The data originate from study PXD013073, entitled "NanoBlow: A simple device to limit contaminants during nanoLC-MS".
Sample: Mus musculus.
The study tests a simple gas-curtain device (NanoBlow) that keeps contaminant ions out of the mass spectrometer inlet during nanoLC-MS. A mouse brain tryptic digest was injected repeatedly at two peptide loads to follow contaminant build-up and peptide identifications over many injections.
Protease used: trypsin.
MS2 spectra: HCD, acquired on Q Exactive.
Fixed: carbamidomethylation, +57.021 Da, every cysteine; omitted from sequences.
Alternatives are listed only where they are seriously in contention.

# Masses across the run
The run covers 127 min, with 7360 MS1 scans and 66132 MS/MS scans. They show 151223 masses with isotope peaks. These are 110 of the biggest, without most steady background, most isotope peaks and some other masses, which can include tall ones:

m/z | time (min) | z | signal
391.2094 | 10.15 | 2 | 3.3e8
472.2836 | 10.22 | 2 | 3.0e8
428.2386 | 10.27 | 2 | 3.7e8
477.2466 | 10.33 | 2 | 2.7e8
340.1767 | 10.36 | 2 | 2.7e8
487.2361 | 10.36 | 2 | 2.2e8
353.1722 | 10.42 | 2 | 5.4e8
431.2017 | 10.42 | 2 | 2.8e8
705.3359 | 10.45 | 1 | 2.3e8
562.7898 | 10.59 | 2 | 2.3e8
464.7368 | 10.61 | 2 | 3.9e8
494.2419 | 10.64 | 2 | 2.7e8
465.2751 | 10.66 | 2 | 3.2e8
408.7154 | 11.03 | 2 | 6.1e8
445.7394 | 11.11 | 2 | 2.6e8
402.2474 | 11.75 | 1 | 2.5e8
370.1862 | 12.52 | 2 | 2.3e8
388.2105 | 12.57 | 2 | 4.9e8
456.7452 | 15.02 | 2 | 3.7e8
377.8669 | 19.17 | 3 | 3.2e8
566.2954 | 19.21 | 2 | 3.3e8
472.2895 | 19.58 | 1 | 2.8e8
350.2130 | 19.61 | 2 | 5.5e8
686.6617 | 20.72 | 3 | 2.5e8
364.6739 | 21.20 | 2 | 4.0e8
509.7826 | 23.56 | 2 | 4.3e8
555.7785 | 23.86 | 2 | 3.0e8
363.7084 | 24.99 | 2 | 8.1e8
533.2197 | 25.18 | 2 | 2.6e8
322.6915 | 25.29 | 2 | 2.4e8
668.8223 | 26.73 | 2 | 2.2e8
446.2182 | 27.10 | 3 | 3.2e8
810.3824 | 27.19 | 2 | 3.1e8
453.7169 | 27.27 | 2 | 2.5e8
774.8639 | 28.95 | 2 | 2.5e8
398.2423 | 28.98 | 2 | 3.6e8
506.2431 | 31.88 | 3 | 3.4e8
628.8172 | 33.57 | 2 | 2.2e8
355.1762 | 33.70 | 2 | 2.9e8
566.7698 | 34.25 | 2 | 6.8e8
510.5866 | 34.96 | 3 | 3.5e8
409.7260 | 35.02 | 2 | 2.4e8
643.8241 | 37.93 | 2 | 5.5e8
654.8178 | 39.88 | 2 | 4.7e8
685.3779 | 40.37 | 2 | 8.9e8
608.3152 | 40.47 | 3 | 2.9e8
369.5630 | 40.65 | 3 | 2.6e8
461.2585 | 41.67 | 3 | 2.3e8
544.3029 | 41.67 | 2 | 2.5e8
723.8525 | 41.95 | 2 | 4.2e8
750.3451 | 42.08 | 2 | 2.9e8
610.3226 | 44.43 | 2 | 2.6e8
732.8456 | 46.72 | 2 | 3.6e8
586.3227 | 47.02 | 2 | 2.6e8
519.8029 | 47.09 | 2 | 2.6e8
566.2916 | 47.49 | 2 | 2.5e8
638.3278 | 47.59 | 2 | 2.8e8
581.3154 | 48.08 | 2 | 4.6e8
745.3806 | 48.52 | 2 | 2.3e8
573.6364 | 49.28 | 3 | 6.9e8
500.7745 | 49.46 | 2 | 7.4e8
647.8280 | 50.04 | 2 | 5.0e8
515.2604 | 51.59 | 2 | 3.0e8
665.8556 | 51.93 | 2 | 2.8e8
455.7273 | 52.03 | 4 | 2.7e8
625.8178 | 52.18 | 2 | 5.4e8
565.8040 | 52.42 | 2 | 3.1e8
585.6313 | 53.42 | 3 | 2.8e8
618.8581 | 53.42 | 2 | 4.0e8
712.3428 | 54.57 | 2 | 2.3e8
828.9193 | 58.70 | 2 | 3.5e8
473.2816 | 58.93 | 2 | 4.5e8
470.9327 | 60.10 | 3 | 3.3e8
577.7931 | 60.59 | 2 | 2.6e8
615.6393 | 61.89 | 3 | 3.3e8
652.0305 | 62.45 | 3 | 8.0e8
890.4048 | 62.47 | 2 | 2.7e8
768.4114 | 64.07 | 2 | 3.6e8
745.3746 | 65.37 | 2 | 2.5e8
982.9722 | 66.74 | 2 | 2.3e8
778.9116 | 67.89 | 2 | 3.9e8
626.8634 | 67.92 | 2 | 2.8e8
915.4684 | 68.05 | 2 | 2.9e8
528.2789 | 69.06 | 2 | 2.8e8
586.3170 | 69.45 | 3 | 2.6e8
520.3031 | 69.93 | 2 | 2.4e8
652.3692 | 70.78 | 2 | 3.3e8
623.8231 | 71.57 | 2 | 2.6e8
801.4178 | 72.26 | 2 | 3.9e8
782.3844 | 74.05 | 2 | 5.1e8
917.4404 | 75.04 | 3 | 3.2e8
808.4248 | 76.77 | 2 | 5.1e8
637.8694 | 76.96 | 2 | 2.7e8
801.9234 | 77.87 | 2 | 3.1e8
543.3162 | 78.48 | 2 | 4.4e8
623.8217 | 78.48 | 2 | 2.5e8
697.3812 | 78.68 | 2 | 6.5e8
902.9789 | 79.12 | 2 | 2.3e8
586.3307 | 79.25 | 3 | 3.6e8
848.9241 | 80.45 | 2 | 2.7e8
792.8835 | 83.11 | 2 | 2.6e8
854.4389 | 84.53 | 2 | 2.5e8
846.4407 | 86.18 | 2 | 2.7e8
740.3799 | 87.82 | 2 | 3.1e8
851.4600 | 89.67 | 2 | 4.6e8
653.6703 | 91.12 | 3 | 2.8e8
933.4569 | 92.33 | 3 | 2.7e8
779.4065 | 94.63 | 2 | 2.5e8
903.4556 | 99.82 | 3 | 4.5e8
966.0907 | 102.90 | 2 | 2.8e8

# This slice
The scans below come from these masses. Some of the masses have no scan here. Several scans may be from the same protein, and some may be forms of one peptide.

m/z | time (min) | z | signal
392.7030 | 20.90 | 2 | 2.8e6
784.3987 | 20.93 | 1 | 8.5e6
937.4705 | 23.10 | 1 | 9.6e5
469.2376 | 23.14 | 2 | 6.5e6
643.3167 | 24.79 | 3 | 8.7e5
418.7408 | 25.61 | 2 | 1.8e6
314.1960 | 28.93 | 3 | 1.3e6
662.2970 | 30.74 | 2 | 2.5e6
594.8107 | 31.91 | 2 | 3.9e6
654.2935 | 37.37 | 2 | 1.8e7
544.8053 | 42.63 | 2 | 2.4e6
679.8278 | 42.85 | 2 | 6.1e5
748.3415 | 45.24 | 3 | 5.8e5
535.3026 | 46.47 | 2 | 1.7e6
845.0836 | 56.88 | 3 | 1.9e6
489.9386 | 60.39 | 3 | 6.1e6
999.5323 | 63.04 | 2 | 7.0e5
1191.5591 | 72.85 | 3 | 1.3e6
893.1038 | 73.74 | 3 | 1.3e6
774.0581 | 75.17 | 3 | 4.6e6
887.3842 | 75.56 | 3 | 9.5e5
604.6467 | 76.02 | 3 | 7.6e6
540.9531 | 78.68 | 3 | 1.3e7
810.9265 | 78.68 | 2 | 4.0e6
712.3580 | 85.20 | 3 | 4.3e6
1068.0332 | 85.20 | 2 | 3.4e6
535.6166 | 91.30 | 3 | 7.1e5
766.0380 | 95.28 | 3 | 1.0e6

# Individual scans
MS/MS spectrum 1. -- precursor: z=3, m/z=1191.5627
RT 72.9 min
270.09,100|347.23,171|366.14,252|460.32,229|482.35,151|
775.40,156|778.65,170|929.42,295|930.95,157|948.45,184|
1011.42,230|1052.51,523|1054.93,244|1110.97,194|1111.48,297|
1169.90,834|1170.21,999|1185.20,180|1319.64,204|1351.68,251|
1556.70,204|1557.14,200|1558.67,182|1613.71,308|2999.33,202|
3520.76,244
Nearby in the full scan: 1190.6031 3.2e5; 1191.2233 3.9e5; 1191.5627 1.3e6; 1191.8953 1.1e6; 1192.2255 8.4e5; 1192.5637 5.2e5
Ranked matches:
  KECEN(deam)CDCLQGFQLTHSLGGGTGSGM(ox)GTLLISK 25%
  KECENCDCLQGFQ(deam)LTHSLGGGTGSGM(ox)GTLLISK 15%
  KECENCDCLQ(deam)GFQLTHSLGGGTGSGM(ox)GTLLISK 15%
  other 45%
These differ only in where the modification sits.
Ions assigned for the first candidate: 347.23 -> y3, 460.32 -> y4, 1011.42 -> b16(2+), 1054.93 -> b17(2+), 1111.48 -> b18(2+), 1170.21 -> prec-64(3+), 1351.68 -> y15, 1557.14 -> b29(2+), 1613.71 -> b30(2+)

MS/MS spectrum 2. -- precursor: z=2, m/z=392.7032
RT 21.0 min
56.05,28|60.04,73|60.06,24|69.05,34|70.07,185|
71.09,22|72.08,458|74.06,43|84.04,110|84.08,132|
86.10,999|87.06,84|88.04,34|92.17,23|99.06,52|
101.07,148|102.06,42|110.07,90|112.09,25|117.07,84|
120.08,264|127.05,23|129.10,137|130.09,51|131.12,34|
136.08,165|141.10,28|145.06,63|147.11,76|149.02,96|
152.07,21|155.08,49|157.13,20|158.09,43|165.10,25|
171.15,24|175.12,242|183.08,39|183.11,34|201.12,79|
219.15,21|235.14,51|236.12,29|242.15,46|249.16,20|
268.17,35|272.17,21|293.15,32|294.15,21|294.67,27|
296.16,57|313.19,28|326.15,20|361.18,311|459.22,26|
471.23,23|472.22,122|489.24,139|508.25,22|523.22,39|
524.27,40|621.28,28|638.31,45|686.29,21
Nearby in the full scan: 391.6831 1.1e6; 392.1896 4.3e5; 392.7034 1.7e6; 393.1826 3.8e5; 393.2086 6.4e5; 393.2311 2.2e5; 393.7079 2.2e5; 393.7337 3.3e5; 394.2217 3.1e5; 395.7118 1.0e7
Ranked matches:
  (pyro)-QALQGER 95%
Ions assigned: 84.04 -> a1, 86.10 -> L/I immonium, 101.07 -> Q immonium, 102.06 -> E immonium, 112.09 -> R-17 immonium, 155.08 -> a2, 158.09 -> y1-17, 175.12 -> y1, 183.08 -> b2, 236.12 -> y4-18(2+), 242.15 -> int. LQ, 268.17 -> a3, 293.15 -> y5-17(2+), 296.16 -> b3, 313.19 -> int. ALQ, 361.18 -> y3, 471.23 -> y4-18, 472.22 -> y4-17, 489.24 -> y4

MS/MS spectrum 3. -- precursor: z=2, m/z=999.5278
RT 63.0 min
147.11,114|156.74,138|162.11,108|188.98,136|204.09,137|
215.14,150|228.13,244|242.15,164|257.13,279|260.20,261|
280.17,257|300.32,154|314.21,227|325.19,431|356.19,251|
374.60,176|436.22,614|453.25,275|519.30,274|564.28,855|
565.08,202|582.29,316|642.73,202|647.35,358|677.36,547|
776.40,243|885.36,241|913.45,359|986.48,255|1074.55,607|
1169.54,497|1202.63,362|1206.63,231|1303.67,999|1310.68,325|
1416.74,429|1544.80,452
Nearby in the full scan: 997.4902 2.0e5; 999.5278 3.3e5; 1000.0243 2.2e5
Ranked matches:
  EPVQQLTQAQVEQMQLK 99%
Ions assigned: 147.11 -> y1, 215.14 -> int. LT, 228.13 -> int. VQ, 242.15 -> int. QL, 257.13 -> int. QQ, 260.20 -> y2, 325.19 -> int. PVQ, 356.19 -> int. VQQ, 436.22 -> b4-18, 453.25 -> int. PVQQ, 519.30 -> y4, 564.28 -> b5-18, 582.29 -> b5, 647.35 -> y5, 677.36 -> b6-18, 776.40 -> y6, 986.48 -> y8-17, 1074.55 -> y9, 1202.63 -> y10, 1303.67 -> y11, 1416.74 -> y12, 1544.80 -> y13

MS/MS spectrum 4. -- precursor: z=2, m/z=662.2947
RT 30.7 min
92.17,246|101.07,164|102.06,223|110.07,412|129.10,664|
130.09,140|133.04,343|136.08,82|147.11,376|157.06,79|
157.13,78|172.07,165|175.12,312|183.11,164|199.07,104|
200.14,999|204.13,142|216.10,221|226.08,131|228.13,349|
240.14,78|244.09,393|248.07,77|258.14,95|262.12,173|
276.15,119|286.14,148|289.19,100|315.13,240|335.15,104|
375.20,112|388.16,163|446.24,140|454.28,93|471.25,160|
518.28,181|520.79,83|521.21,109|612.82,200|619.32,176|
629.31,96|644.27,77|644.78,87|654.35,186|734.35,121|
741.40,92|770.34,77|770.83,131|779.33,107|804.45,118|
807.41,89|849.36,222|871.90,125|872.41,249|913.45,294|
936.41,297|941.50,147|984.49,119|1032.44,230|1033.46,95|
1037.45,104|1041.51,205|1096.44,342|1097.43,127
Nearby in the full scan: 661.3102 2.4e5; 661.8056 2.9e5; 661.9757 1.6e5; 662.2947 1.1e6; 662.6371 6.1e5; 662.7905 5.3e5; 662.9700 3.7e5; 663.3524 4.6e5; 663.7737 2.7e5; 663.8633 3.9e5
Ranked matches:
  NLCSDDTPM(ox)VR 99%
Ions assigned: 133.04 -> C(cam) immonium, 175.12 -> y1, 200.14 -> a2, 228.13 -> b2, 388.16 -> b3, 518.28 -> y4, 619.32 -> y5, 734.35 -> y6, 872.41 -> y8-64, 936.41 -> y8, 1032.44 -> y9-64, 1096.44 -> y9

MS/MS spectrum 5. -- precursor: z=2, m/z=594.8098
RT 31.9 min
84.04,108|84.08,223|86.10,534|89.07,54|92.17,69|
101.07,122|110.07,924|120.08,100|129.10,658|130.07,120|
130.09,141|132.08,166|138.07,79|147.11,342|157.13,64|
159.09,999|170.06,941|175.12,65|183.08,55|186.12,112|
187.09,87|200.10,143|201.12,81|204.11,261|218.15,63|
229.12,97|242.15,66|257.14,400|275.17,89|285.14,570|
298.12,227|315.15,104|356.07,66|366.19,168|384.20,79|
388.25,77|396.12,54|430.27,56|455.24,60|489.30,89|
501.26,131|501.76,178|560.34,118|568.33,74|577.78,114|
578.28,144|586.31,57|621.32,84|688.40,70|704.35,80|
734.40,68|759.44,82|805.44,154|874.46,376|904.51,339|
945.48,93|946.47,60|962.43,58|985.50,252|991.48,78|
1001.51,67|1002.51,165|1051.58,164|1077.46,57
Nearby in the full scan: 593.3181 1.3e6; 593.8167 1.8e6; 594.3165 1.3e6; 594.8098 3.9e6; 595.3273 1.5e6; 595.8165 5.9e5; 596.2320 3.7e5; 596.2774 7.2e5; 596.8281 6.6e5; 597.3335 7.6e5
Ranked matches:
  WQDAQATLQK 99%
Ions assigned: 84.04 -> Q-17 immonium, 84.08 -> K-17 immonium, 86.10 -> L/I immonium, 101.07 -> Q immonium, 129.10 -> y1-18, 130.09 -> y1-17, 147.11 -> y1, 159.09 -> W immonium, 275.17 -> y2, 298.12 -> b2-17, 315.15 -> b2, 388.25 -> y3, 489.30 -> y4, 501.76 -> y9(2+), 560.34 -> y5, 688.40 -> y6, 759.44 -> y7, 874.46 -> y8, 985.50 -> y9-17, 1002.51 -> y9
Probably mixed in: HFVALSTNTAK, charge 2, m/z 594.82; its peaks: 218.15 -> y2, 285.14 -> b2, 384.20 -> b3, 455.24 -> b4, 568.33 -> b5, 621.32 -> y6, 734.40 -> y7, 805.44 -> y8, 904.51 -> y9, 1051.58 -> y10

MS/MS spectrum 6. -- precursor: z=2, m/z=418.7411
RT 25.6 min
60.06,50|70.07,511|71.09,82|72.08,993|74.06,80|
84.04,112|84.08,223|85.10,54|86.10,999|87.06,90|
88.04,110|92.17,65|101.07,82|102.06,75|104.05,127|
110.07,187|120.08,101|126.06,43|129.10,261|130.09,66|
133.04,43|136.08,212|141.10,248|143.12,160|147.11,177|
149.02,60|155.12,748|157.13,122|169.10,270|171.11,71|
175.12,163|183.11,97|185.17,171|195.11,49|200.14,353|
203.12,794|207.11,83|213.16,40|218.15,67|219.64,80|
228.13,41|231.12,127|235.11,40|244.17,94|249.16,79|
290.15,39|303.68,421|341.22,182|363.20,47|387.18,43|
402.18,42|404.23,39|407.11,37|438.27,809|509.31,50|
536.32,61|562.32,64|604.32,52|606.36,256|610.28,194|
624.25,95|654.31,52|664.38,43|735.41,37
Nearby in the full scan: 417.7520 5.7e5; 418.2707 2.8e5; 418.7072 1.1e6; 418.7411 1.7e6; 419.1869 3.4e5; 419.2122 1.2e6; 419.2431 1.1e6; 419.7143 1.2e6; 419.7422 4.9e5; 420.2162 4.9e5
Ranked matches:
  VMPAPPPK 99%
Ions assigned: 70.07 -> P immonium, 72.08 -> V immonium, 84.08 -> K-17 immonium, 104.05 -> M immonium, 129.10 -> y1-18, 130.09 -> y1-17, 141.10 -> int. PA-28, 147.11 -> y1, 169.10 -> int. PA, 195.11 -> int. PP, 203.12 -> a2, 219.64 -> y4(2+), 231.12 -> b2, 244.17 -> y2, 303.68 -> y6(2+), 341.22 -> y3, 363.20 -> int. PAPP, 438.27 -> y4, 509.31 -> y5, 606.36 -> y6

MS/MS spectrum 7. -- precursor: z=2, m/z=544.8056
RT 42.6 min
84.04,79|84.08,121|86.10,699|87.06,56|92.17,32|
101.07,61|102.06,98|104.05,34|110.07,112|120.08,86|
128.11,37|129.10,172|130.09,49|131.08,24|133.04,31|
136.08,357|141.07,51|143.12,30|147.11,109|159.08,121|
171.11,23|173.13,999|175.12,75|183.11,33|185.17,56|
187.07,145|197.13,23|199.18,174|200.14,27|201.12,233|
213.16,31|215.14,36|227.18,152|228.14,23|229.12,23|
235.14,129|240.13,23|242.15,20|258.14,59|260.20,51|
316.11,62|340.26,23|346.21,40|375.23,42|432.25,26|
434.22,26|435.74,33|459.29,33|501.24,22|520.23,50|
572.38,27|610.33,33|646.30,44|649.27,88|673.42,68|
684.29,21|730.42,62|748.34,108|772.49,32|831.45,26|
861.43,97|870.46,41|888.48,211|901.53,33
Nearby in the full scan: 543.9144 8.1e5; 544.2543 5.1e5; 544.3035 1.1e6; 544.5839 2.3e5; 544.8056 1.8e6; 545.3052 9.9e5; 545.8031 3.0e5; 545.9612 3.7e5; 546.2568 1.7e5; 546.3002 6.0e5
Ranked matches:
  SIGTGGIQDLK 99%
Ions assigned: 84.04 -> Q-17 immonium, 84.08 -> K-17 immonium, 86.10 -> L/I immonium, 101.07 -> Q immonium, 129.10 -> y1-18, 130.09 -> y1-17, 131.08 -> int. GT-28, 141.07 -> int. GT-18, 143.12 -> int. IG-28, 147.11 -> y1, 159.08 -> int. GT, 171.11 -> int. IG, 173.13 -> a2, 183.11 -> b2-18, 201.12 -> b2, 228.14 -> int. GGI, 229.12 -> int. DL, 240.13 -> b3-18, 242.15 -> int. IQ, 258.14 -> b3, 260.20 -> y2, 435.74 -> y9-18(2+), 730.42 -> y7, 831.45 -> y8, 870.46 -> y9-18, 888.48 -> y9

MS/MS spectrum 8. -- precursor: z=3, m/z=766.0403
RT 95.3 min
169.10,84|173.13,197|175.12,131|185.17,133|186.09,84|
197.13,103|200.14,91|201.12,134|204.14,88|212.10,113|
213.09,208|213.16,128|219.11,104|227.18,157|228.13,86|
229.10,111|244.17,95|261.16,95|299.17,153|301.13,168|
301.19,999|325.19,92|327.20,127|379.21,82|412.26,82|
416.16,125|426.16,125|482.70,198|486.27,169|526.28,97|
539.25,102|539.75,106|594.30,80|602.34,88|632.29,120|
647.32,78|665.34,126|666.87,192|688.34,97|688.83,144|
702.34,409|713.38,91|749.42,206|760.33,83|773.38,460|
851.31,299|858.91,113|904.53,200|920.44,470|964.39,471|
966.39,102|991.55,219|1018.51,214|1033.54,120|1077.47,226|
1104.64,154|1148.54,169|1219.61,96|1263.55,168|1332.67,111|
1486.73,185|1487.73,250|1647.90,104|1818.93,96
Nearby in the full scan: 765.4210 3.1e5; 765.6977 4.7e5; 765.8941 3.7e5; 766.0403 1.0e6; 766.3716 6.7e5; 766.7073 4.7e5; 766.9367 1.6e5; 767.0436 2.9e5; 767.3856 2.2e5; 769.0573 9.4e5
Ranked matches:
  YHDFGCALLAN(deam)LFASEGQPGK 95%
  YHDFGCALLANLFASEGQPGK at M+1 5%
A deamidated peptide is hard to tell from a heavier isotope of the unmodified one.
Ions assigned for the first candidate: 186.09 -> int. GQ, 204.14 -> y2, 219.11 -> int. FA, 227.18 -> int. LL, 261.16 -> int. LF, 301.13 -> b2, 301.19 -> y3, 416.16 -> b3, 426.16 -> b7(2+), 482.70 -> b8(2+), 486.27 -> y5, 539.25 -> b9(2+), 539.75 -> b9(2+) 13C, 632.29 -> b11(2+), 688.83 -> b12(2+), 702.34 -> y7, 773.38 -> y8, 851.31 -> b7, 858.91 -> y17-17(2+), 920.44 -> y9, 964.39 -> b8, 1033.54 -> y10, 1077.47 -> b9, 1148.54 -> b10, 1219.61 -> y12, 1263.55 -> b11, 1332.67 -> y13

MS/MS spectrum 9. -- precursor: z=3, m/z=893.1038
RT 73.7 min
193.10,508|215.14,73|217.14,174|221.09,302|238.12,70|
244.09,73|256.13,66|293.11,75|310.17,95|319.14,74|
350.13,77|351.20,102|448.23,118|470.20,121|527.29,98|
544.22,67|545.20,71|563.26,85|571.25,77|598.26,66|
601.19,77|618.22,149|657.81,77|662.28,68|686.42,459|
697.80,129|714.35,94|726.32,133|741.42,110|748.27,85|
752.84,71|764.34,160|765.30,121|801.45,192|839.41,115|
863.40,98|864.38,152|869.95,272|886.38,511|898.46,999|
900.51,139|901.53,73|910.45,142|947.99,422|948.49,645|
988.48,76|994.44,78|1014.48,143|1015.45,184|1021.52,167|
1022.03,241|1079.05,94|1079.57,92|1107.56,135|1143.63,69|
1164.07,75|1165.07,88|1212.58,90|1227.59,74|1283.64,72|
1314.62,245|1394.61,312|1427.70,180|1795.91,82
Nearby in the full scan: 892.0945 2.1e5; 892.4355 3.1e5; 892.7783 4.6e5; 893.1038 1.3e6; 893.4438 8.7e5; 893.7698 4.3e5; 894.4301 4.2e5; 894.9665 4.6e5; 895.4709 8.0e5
Ranked matches:
  GYENGNFVGPTIISNVKPSMTCYK at M+1 55%
  GYENGN(deam)FVGPTIISNVKPSMTCYK 30%
  other 15%
A deamidated peptide is hard to tell from a heavier isotope of the unmodified one.
Ions assigned for the first candidate: 193.10 -> a2, 215.14 -> int. TI, 221.09 -> b2, 238.12 -> int. GPT-18, 244.09 -> int. EN, 256.13 -> int. GPT, 293.11 -> int. YE, 310.17 -> y2, 319.14 -> int. GNF, 350.13 -> b3, 470.20 -> y3, 571.25 -> y4, 618.22 -> b6-17, 657.81 -> y11(2+), 714.35 -> y12(2+), 765.30 -> b7-17, 869.95 -> y15(2+), 886.38 -> y7, 898.46 -> y16(2+), 947.99 -> y17(2+), 948.49 -> y17(2+) 13C, 1014.48 -> y8, 1021.52 -> y18(2+), 1022.03 -> y18(2+) 13C, 1164.07 -> y21(2+), 1227.59 -> y10, 1314.62 -> y11, 1427.70 -> y12, 1795.91 -> y16

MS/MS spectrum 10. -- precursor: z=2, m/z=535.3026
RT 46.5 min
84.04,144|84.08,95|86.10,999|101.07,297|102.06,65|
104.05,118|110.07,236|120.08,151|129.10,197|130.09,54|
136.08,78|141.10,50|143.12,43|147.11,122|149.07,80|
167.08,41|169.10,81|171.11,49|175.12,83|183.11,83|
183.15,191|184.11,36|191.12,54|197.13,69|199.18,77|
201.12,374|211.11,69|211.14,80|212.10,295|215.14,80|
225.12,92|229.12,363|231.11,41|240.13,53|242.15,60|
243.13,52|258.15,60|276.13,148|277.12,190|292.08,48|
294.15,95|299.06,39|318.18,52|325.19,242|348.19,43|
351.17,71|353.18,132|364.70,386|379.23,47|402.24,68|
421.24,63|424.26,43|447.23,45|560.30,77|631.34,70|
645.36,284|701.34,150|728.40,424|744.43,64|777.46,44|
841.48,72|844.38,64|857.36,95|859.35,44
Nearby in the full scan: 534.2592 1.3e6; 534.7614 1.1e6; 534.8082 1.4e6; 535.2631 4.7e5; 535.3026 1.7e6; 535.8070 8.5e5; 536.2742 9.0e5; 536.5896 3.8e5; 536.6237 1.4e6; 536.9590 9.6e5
Ranked matches:
  EVLPALEGNK 99%
Ions assigned: 84.04 -> E-18 immonium, 84.08 -> K-17 immonium, 86.10 -> L/I immonium, 102.06 -> a1, 129.10 -> y1-18, 130.09 -> y1-17, 147.11 -> y1, 201.12 -> a2, 211.11 -> b2-18, 229.12 -> b2, 318.18 -> y3, 364.70 -> y7(2+), 421.24 -> y8(2+), 447.23 -> y4, 560.30 -> y5, 631.34 -> y6, 728.40 -> y7, 841.48 -> y8

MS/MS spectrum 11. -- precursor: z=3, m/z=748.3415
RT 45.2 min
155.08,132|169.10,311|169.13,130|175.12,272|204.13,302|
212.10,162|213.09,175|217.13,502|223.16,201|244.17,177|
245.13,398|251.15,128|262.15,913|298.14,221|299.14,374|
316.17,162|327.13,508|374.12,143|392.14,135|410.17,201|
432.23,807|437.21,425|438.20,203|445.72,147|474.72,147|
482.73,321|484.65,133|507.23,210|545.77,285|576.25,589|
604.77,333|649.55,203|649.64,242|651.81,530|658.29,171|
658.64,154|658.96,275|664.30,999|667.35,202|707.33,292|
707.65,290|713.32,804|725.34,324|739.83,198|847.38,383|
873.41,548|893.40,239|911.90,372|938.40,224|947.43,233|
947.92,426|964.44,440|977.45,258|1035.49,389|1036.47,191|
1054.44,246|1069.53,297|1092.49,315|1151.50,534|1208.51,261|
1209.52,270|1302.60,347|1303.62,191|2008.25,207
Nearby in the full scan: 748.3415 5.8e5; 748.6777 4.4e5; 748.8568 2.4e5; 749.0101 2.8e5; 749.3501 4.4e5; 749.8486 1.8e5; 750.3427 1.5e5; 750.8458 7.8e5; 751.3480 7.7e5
Ranked matches:
  SAHGPLGDSAAAGPGGDTEYPMGK 90%
Ions assigned: 204.13 -> y2, 212.10 -> int. GPG, 327.13 -> int. PGGD, 432.23 -> y4, 438.20 -> b10-18(2+), 482.73 -> b11(2+), 576.25 -> y11(2+), 604.77 -> y12(2+), 893.40 -> b10, 964.44 -> b11, 1035.49 -> b12, 1054.44 -> y10, 1092.49 -> b13, 1151.50 -> y11, 1208.51 -> y12, 1209.52 -> y12 13C, 1303.62 -> b16

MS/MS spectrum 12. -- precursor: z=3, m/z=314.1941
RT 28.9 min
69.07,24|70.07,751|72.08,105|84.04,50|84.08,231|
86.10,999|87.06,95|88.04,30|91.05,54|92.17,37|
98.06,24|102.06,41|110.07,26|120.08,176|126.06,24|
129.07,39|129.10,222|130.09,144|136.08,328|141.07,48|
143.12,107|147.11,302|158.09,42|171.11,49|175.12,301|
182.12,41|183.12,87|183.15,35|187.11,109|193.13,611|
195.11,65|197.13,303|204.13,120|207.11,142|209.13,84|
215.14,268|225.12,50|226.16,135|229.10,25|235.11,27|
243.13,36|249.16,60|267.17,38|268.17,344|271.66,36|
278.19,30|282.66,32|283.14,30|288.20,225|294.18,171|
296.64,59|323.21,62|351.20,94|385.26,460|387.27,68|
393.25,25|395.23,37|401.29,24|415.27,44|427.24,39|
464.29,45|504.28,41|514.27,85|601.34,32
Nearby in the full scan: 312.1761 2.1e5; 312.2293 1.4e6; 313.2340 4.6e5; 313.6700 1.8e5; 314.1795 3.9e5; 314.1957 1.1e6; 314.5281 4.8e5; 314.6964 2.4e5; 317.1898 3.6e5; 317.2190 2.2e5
Ranked matches:
  KPPPNLFK 99%
Ions assigned: 70.07 -> P immonium, 84.08 -> K-17 immonium, 86.10 -> L/I immonium, 87.06 -> N immonium, 120.08 -> F immonium, 129.10 -> y1-18, 130.09 -> y1-17, 147.11 -> y1, 204.13 -> y3(2+), 209.13 -> b2-17, 226.16 -> b2, 294.18 -> y2, 323.21 -> b3, 504.28 -> y4-17, 601.34 -> y5-17

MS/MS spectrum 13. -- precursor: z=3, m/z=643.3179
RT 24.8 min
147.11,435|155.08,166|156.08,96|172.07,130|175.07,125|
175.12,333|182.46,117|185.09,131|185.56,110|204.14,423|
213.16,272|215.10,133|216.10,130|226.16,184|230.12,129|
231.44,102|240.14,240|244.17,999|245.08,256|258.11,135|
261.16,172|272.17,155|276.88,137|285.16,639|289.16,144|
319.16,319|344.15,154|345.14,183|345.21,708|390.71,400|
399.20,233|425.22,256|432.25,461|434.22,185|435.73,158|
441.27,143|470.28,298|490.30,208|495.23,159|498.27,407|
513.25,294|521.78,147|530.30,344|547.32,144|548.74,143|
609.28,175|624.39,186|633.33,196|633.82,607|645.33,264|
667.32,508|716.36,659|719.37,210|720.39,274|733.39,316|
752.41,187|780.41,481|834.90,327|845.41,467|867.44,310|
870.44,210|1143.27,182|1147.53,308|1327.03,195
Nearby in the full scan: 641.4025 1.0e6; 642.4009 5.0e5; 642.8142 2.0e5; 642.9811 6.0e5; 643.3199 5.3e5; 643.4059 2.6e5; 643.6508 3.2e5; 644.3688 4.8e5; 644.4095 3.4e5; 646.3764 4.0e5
Ranked matches:
  GRDPSPGLSSQEAN(deam)GQPTK at M+1 85%
  other 15%
Ions assigned: 147.11 -> y1, 156.08 -> b3-18(2+), 345.14 -> int. SQE, 345.21 -> y3, 390.71 -> b8(2+), 425.22 -> b9-18(2+), 434.22 -> b9(2+), 495.23 -> b5-18, 513.25 -> b5, 530.30 -> y5, 645.33 -> y6, 667.32 -> b7, 716.36 -> y7, 752.41 -> a8, 780.41 -> b8, 845.41 -> y8, 867.44 -> b9, 1147.53 -> y11

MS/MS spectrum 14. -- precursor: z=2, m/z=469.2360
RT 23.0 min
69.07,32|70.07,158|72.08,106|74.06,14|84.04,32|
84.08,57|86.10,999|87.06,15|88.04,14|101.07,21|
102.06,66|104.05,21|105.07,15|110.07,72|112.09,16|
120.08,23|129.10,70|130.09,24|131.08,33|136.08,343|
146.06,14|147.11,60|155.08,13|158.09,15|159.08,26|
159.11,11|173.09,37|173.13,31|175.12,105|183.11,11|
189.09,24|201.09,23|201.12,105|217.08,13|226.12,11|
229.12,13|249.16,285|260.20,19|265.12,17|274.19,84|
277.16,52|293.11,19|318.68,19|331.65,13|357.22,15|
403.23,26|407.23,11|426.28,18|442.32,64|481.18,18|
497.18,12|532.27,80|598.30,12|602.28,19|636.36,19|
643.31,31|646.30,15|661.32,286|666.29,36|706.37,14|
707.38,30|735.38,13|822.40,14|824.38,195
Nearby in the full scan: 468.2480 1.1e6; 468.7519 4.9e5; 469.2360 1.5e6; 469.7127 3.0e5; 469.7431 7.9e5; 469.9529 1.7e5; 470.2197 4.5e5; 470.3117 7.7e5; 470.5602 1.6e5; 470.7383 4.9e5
Ranked matches:
  IYEEEVR 99%
Ions assigned: 72.08 -> V immonium, 84.04 -> E-18 immonium, 86.10 -> L/I immonium, 102.06 -> E immonium, 112.09 -> R-17 immonium, 136.08 -> Y immonium, 158.09 -> y1-17, 175.12 -> y1, 201.12 -> int. EV-28, 229.12 -> int. EV, 249.16 -> a2, 265.12 -> int. YE-28, 274.19 -> y2, 277.16 -> b2, 293.11 -> int. YE, 403.23 -> y3, 532.27 -> y4, 643.31 -> y5-18, 661.32 -> y5, 824.38 -> y6

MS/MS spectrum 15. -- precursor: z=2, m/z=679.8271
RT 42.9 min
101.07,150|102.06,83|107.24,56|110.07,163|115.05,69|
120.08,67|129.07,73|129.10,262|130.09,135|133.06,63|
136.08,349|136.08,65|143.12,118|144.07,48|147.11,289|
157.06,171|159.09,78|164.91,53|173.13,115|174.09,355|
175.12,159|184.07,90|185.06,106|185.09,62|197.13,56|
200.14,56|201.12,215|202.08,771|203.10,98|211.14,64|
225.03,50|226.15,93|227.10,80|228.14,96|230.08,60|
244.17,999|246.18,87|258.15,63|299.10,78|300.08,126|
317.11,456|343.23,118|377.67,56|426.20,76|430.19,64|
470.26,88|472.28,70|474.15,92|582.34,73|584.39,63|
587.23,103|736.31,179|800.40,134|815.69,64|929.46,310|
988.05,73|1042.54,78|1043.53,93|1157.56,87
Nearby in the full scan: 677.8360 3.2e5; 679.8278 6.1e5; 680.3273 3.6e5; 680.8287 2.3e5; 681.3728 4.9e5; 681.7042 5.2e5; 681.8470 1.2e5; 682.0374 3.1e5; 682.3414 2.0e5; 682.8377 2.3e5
Ranked matches:
  NSDIEDDNIVPK 99%
Ions assigned: 102.06 -> E immonium, 129.10 -> y1-18, 130.09 -> y1-17, 147.11 -> y1, 174.09 -> a2, 184.07 -> b2-18, 185.06 -> b2-17, 197.13 -> int. VP, 200.14 -> int. NI-28, 202.08 -> b2, 226.15 -> y2-18, 228.14 -> int. NI, 230.08 -> int. DN, 244.17 -> y2, 299.10 -> b3-18, 300.08 -> b3-17, 317.11 -> b3, 343.23 -> y3, 430.19 -> b4, 474.15 -> int. EDDN, 929.46 -> y8, 1042.54 -> y9, 1157.56 -> y10

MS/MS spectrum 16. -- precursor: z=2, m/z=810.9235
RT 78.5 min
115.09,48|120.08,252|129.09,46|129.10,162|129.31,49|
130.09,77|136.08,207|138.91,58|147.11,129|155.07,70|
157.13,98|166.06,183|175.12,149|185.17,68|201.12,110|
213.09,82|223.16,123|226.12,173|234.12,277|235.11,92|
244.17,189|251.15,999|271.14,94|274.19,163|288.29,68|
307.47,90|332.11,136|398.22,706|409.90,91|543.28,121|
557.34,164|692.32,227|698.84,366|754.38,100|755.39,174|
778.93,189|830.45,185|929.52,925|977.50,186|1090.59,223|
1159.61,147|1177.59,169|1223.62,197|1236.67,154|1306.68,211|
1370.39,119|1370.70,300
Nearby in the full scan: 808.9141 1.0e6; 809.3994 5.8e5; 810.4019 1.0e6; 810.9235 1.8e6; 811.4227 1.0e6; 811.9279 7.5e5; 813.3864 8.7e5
Ranked matches:
  LHFFM(ox)PGFAPLTAR 90%
Ions assigned: 120.08 -> F immonium, 175.12 -> y1, 223.16 -> a2, 251.15 -> b2, 398.22 -> b3, 557.34 -> y5, 692.32 -> b5, 754.38 -> y13(2+), 929.52 -> y9, 1223.62 -> y11, 1370.70 -> y12

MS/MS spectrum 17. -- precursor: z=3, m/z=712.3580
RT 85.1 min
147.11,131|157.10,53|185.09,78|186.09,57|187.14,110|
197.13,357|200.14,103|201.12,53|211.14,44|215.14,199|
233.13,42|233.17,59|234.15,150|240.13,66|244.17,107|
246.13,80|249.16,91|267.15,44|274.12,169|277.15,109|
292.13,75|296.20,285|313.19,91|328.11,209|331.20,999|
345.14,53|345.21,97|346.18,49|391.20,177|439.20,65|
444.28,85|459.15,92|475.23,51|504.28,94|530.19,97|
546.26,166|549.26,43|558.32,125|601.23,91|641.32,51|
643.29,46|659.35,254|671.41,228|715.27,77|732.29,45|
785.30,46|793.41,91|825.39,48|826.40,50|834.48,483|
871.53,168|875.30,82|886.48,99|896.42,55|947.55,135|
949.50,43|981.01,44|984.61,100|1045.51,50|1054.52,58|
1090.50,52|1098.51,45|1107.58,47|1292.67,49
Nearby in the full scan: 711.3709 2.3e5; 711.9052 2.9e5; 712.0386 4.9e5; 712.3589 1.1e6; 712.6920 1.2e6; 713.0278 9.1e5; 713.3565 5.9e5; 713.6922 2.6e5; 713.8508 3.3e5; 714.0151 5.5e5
Ranked matches:
  LTVPDDMAANCIYLNIPSK 99%
Ions assigned: 147.11 -> y1, 157.10 -> y3-18(2+), 185.09 -> int. PS, 186.09 -> int. AN, 187.14 -> a2, 197.13 -> b2-18, 201.12 -> int. TV, 211.14 -> int. IP, 215.14 -> b2, 234.15 -> y2, 249.16 -> int. IY-28, 277.15 -> int. IY, 296.20 -> b3-18, 313.19 -> y3-18, 328.11 -> int. PDD, 331.20 -> y3, 391.20 -> int. YLN, 444.28 -> y4, 459.15 -> int. PDDM, 530.19 -> int. PDDMA, 558.32 -> y5, 601.23 -> int. PDDMAA, 641.32 -> b6, 671.41 -> y6, 834.48 -> y7, 896.42 -> b9-18, 947.55 -> y8, 1107.58 -> y9, 1292.67 -> y11

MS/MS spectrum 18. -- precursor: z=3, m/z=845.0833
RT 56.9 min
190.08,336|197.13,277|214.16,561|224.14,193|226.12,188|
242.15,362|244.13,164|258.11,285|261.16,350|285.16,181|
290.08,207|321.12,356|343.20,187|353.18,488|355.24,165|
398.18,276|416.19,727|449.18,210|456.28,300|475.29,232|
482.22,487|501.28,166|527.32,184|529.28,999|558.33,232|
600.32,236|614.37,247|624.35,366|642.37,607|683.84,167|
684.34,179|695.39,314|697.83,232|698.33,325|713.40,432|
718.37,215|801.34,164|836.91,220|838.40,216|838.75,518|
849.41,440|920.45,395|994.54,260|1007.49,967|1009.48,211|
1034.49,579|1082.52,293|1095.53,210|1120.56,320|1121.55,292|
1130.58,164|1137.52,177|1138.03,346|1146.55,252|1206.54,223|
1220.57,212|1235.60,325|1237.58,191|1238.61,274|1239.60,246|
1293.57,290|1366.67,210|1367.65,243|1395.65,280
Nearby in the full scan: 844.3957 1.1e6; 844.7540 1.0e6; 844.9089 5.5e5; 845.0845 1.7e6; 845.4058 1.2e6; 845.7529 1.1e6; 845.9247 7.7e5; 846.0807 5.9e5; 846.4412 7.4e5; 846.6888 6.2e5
Ranked matches:
  QLQELEDKQNADISAMQDTINK at M+1 60%
  QLQELEDKQN(deam)ADISAMQDTINK 15%
  QLQELEDKQ(deam)NADISAMQDTINK 10%
  other 15%
Ions assigned for the first candidate: 214.16 -> a2, 224.14 -> b2-18, 242.15 -> b2, 244.13 -> y2-17, 261.16 -> y2, 353.18 -> b3-17, 475.29 -> y4, 482.22 -> b4-17, 697.83 -> b12-18(2+), 698.33 -> b12-17(2+), 718.37 -> y6, 838.40 -> b7-18, 838.75 -> prec-18(3+), 849.41 -> y7, 920.45 -> y8, 1007.49 -> y9, 1095.53 -> b9-17, 1120.56 -> y10, 1137.52 -> y20-17(2+), 1138.03 -> y20-17(2+) 13C, 1235.60 -> y11, 1395.65 -> b12-17

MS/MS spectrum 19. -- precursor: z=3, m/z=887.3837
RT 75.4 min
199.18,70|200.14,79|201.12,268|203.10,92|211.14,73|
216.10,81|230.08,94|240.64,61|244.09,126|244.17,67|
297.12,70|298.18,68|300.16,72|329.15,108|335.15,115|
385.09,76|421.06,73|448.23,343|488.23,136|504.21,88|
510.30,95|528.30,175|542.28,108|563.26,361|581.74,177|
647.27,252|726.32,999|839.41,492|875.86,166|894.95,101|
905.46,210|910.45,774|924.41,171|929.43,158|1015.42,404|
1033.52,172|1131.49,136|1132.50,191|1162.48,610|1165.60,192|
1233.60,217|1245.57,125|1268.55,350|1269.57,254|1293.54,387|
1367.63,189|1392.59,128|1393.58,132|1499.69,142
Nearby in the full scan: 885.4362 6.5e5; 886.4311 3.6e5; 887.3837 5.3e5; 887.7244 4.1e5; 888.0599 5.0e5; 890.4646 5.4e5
Ranked matches: unknown

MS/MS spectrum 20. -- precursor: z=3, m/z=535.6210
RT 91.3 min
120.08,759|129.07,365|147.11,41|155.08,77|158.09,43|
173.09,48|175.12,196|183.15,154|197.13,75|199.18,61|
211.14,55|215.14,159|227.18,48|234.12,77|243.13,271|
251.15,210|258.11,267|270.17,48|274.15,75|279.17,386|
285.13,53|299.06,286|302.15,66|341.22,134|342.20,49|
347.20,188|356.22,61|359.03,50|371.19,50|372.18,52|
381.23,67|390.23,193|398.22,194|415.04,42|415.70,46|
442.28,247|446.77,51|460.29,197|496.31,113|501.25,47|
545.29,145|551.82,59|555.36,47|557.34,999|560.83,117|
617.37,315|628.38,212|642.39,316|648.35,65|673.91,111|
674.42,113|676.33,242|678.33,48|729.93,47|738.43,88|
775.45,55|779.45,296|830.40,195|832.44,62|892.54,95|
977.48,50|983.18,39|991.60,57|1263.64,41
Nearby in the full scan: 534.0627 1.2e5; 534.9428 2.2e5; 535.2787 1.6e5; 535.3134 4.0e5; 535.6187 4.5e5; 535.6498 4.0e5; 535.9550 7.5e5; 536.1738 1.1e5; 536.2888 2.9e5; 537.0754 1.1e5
Against scan 16, this peptide measures about 15.99 Da lighter. Recurring here: that scan's b2, b3, y1 and y5. Shifted by that mass: that scan's b5 to 676.33.
Ranked matches:
  LHFFMPGFAPLTAR 99%
Ions assigned: 120.08 -> F immonium, 155.08 -> int. PG, 158.09 -> y1-17, 173.09 -> int. TA, 175.12 -> y1, 183.15 -> int. PL-28, 197.13 -> int. LT-18, 211.14 -> int. PL, 215.14 -> int. LT, 251.15 -> b2, 270.17 -> y5-18(2+), 279.17 -> y5(2+), 285.13 -> int. HF, 302.15 -> int. PGF, 347.20 -> y3, 398.22 -> b3, 415.70 -> b7(2+), 442.28 -> y4-18, 460.29 -> y4, 545.29 -> b4, 557.34 -> y5, 628.38 -> y6, 676.33 -> b5, 775.45 -> y7, 830.40 -> b7, 977.48 -> b8

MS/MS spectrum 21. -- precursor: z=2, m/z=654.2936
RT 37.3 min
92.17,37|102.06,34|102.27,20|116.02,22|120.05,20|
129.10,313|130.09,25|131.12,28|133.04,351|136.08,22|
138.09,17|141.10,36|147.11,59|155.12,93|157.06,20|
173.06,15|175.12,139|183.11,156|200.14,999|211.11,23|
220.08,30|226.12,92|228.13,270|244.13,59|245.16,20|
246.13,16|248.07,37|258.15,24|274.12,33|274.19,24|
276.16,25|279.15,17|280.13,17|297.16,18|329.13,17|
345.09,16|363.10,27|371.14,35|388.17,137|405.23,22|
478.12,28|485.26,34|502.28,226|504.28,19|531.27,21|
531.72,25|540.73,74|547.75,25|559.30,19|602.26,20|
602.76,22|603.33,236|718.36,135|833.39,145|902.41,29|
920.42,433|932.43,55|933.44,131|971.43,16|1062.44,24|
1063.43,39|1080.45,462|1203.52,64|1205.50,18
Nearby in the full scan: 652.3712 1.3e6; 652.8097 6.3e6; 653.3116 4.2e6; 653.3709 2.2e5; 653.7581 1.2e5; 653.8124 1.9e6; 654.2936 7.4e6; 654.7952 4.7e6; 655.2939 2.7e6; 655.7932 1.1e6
Relative to scan 4, this peptide measures about 16.00 Da lighter. The peaks in common include that scan's b2, b3 and y1. Moved by the same mass: that scan's y4 to 502.28, y5 to 603.33, y6 to 718.36, y8 to 920.42, y9 to 1080.45.
Ranked matches:
  NLCSDDTPMVR 99%
Ions assigned: 133.04 -> C(cam) immonium, 175.12 -> y1, 200.14 -> a2, 211.11 -> b2-17, 220.08 -> int. CS-28, 228.13 -> b2, 246.13 -> int. LC-28, 248.07 -> int. CS, 274.12 -> int. LC, 274.19 -> y2, 345.09 -> int. CSD-18, 363.10 -> int. CSD, 371.14 -> b3-17, 388.17 -> b3, 405.23 -> y3, 478.12 -> int. CSDD, 485.26 -> y4-17, 502.28 -> y4, 531.72 -> y9-18(2+), 540.73 -> y9(2+), 603.33 -> y5, 718.36 -> y6, 833.39 -> y7, 902.41 -> y8-18, 920.42 -> y8, 1062.44 -> y9-18, 1063.43 -> y9-17, 1080.45 -> y9

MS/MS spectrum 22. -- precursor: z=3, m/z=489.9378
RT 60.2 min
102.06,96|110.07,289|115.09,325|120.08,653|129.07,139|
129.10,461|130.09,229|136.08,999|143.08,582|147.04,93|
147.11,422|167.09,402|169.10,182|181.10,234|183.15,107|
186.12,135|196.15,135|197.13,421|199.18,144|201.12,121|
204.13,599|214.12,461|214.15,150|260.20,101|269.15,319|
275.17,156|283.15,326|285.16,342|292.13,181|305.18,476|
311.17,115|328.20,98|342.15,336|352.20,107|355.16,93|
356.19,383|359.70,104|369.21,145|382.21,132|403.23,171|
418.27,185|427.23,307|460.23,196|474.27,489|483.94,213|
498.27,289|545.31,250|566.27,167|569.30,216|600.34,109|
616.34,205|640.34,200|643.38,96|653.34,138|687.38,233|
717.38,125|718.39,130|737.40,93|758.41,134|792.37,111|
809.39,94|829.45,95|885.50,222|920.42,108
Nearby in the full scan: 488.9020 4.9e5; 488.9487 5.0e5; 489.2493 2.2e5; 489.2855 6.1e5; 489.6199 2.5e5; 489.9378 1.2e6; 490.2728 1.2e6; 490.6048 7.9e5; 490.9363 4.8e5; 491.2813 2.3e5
Ranked matches:
  AAAAAAAAAAAARAAAAR 90%
Ions assigned: 115.09 -> a2, 143.08 -> b2, 186.12 -> a3, 214.12 -> b3, 285.16 -> b4, 328.20 -> a5, 356.19 -> b5, 427.23 -> b6, 483.94 -> prec-18(3+), 498.27 -> b7, 569.30 -> b8, 640.34 -> b9

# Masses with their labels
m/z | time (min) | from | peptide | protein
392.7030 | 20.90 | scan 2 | (pyro)-QALQGER | Nefl
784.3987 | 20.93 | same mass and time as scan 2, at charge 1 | (pyro)-QALQGER | Nefl
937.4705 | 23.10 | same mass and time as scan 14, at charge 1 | IYEEEVR | Gfap
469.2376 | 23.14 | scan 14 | IYEEEVR | Gfap
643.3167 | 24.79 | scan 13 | GRDPSPGLSSQEAN(deam)GQPTK at M+1 | Rell2
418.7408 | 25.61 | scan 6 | VMPAPPPK | Eif4b
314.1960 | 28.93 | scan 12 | KPPPNLFK | Capn2
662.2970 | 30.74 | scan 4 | NLCSDDTPM(ox)VR | Ppp2r1a
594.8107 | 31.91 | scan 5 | WQDAQATLQK | Snx1
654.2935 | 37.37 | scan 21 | NLCSDDTPMVR | Ppp2r1a
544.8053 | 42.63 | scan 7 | SIGTGGIQDLK | Exoc5
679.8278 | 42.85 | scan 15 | NSDIEDDNIVPK | Appl2
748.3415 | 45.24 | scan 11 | SAHGPLGDSAAAGPGGDTEYPMGK | Brsk2
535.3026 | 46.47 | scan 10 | EVLPALEGNK | Pfdn2
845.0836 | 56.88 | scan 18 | QLQELEDKQNADISAMQDTINK at M+1 (modification uncertain) | Nefl
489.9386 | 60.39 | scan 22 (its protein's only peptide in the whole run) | AAAAAAAAAAAARAAAAR | Setd1b (rests on one peptide)
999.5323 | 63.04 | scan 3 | EPVQQLTQAQVEQMQLK | Srm
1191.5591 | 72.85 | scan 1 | KECEN(deam)CDCLQGFQLTHSLGGGTGSGM(ox)GTLLISK (only a guess) | Tubb3, if the peptide is right
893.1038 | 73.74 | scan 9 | GYENGNFVGPTIISNVKPSMTCYK at M+1 (uncertain) | Aldh6a1
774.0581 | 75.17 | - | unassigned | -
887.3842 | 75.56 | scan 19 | unassigned | -
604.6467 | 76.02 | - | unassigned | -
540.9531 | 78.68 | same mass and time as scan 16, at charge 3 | LHFFM(ox)PGFAPLTAR | Tubb3 (or a close relative)
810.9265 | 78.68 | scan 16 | LHFFM(ox)PGFAPLTAR | Tubb3 (or a close relative)
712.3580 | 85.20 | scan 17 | LTVPDDMAANCIYLNIPSK | Ddah1
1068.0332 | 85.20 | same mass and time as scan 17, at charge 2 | LTVPDDMAANCIYLNIPSK | Ddah1
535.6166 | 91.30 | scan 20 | LHFFMPGFAPLTAR | Tubb3 (or a close relative)
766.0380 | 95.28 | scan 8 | YHDFGCALLAN(deam)LFASEGQPGK | Ester hydrolase C11orf54 homolog (Q91V76)

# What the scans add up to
- Scans 2 and 18: 2 peptides of Neurofilament light polypeptide (Nefl, P08551). These scans cover residues 158-164 and 333-354 of its 543 residues.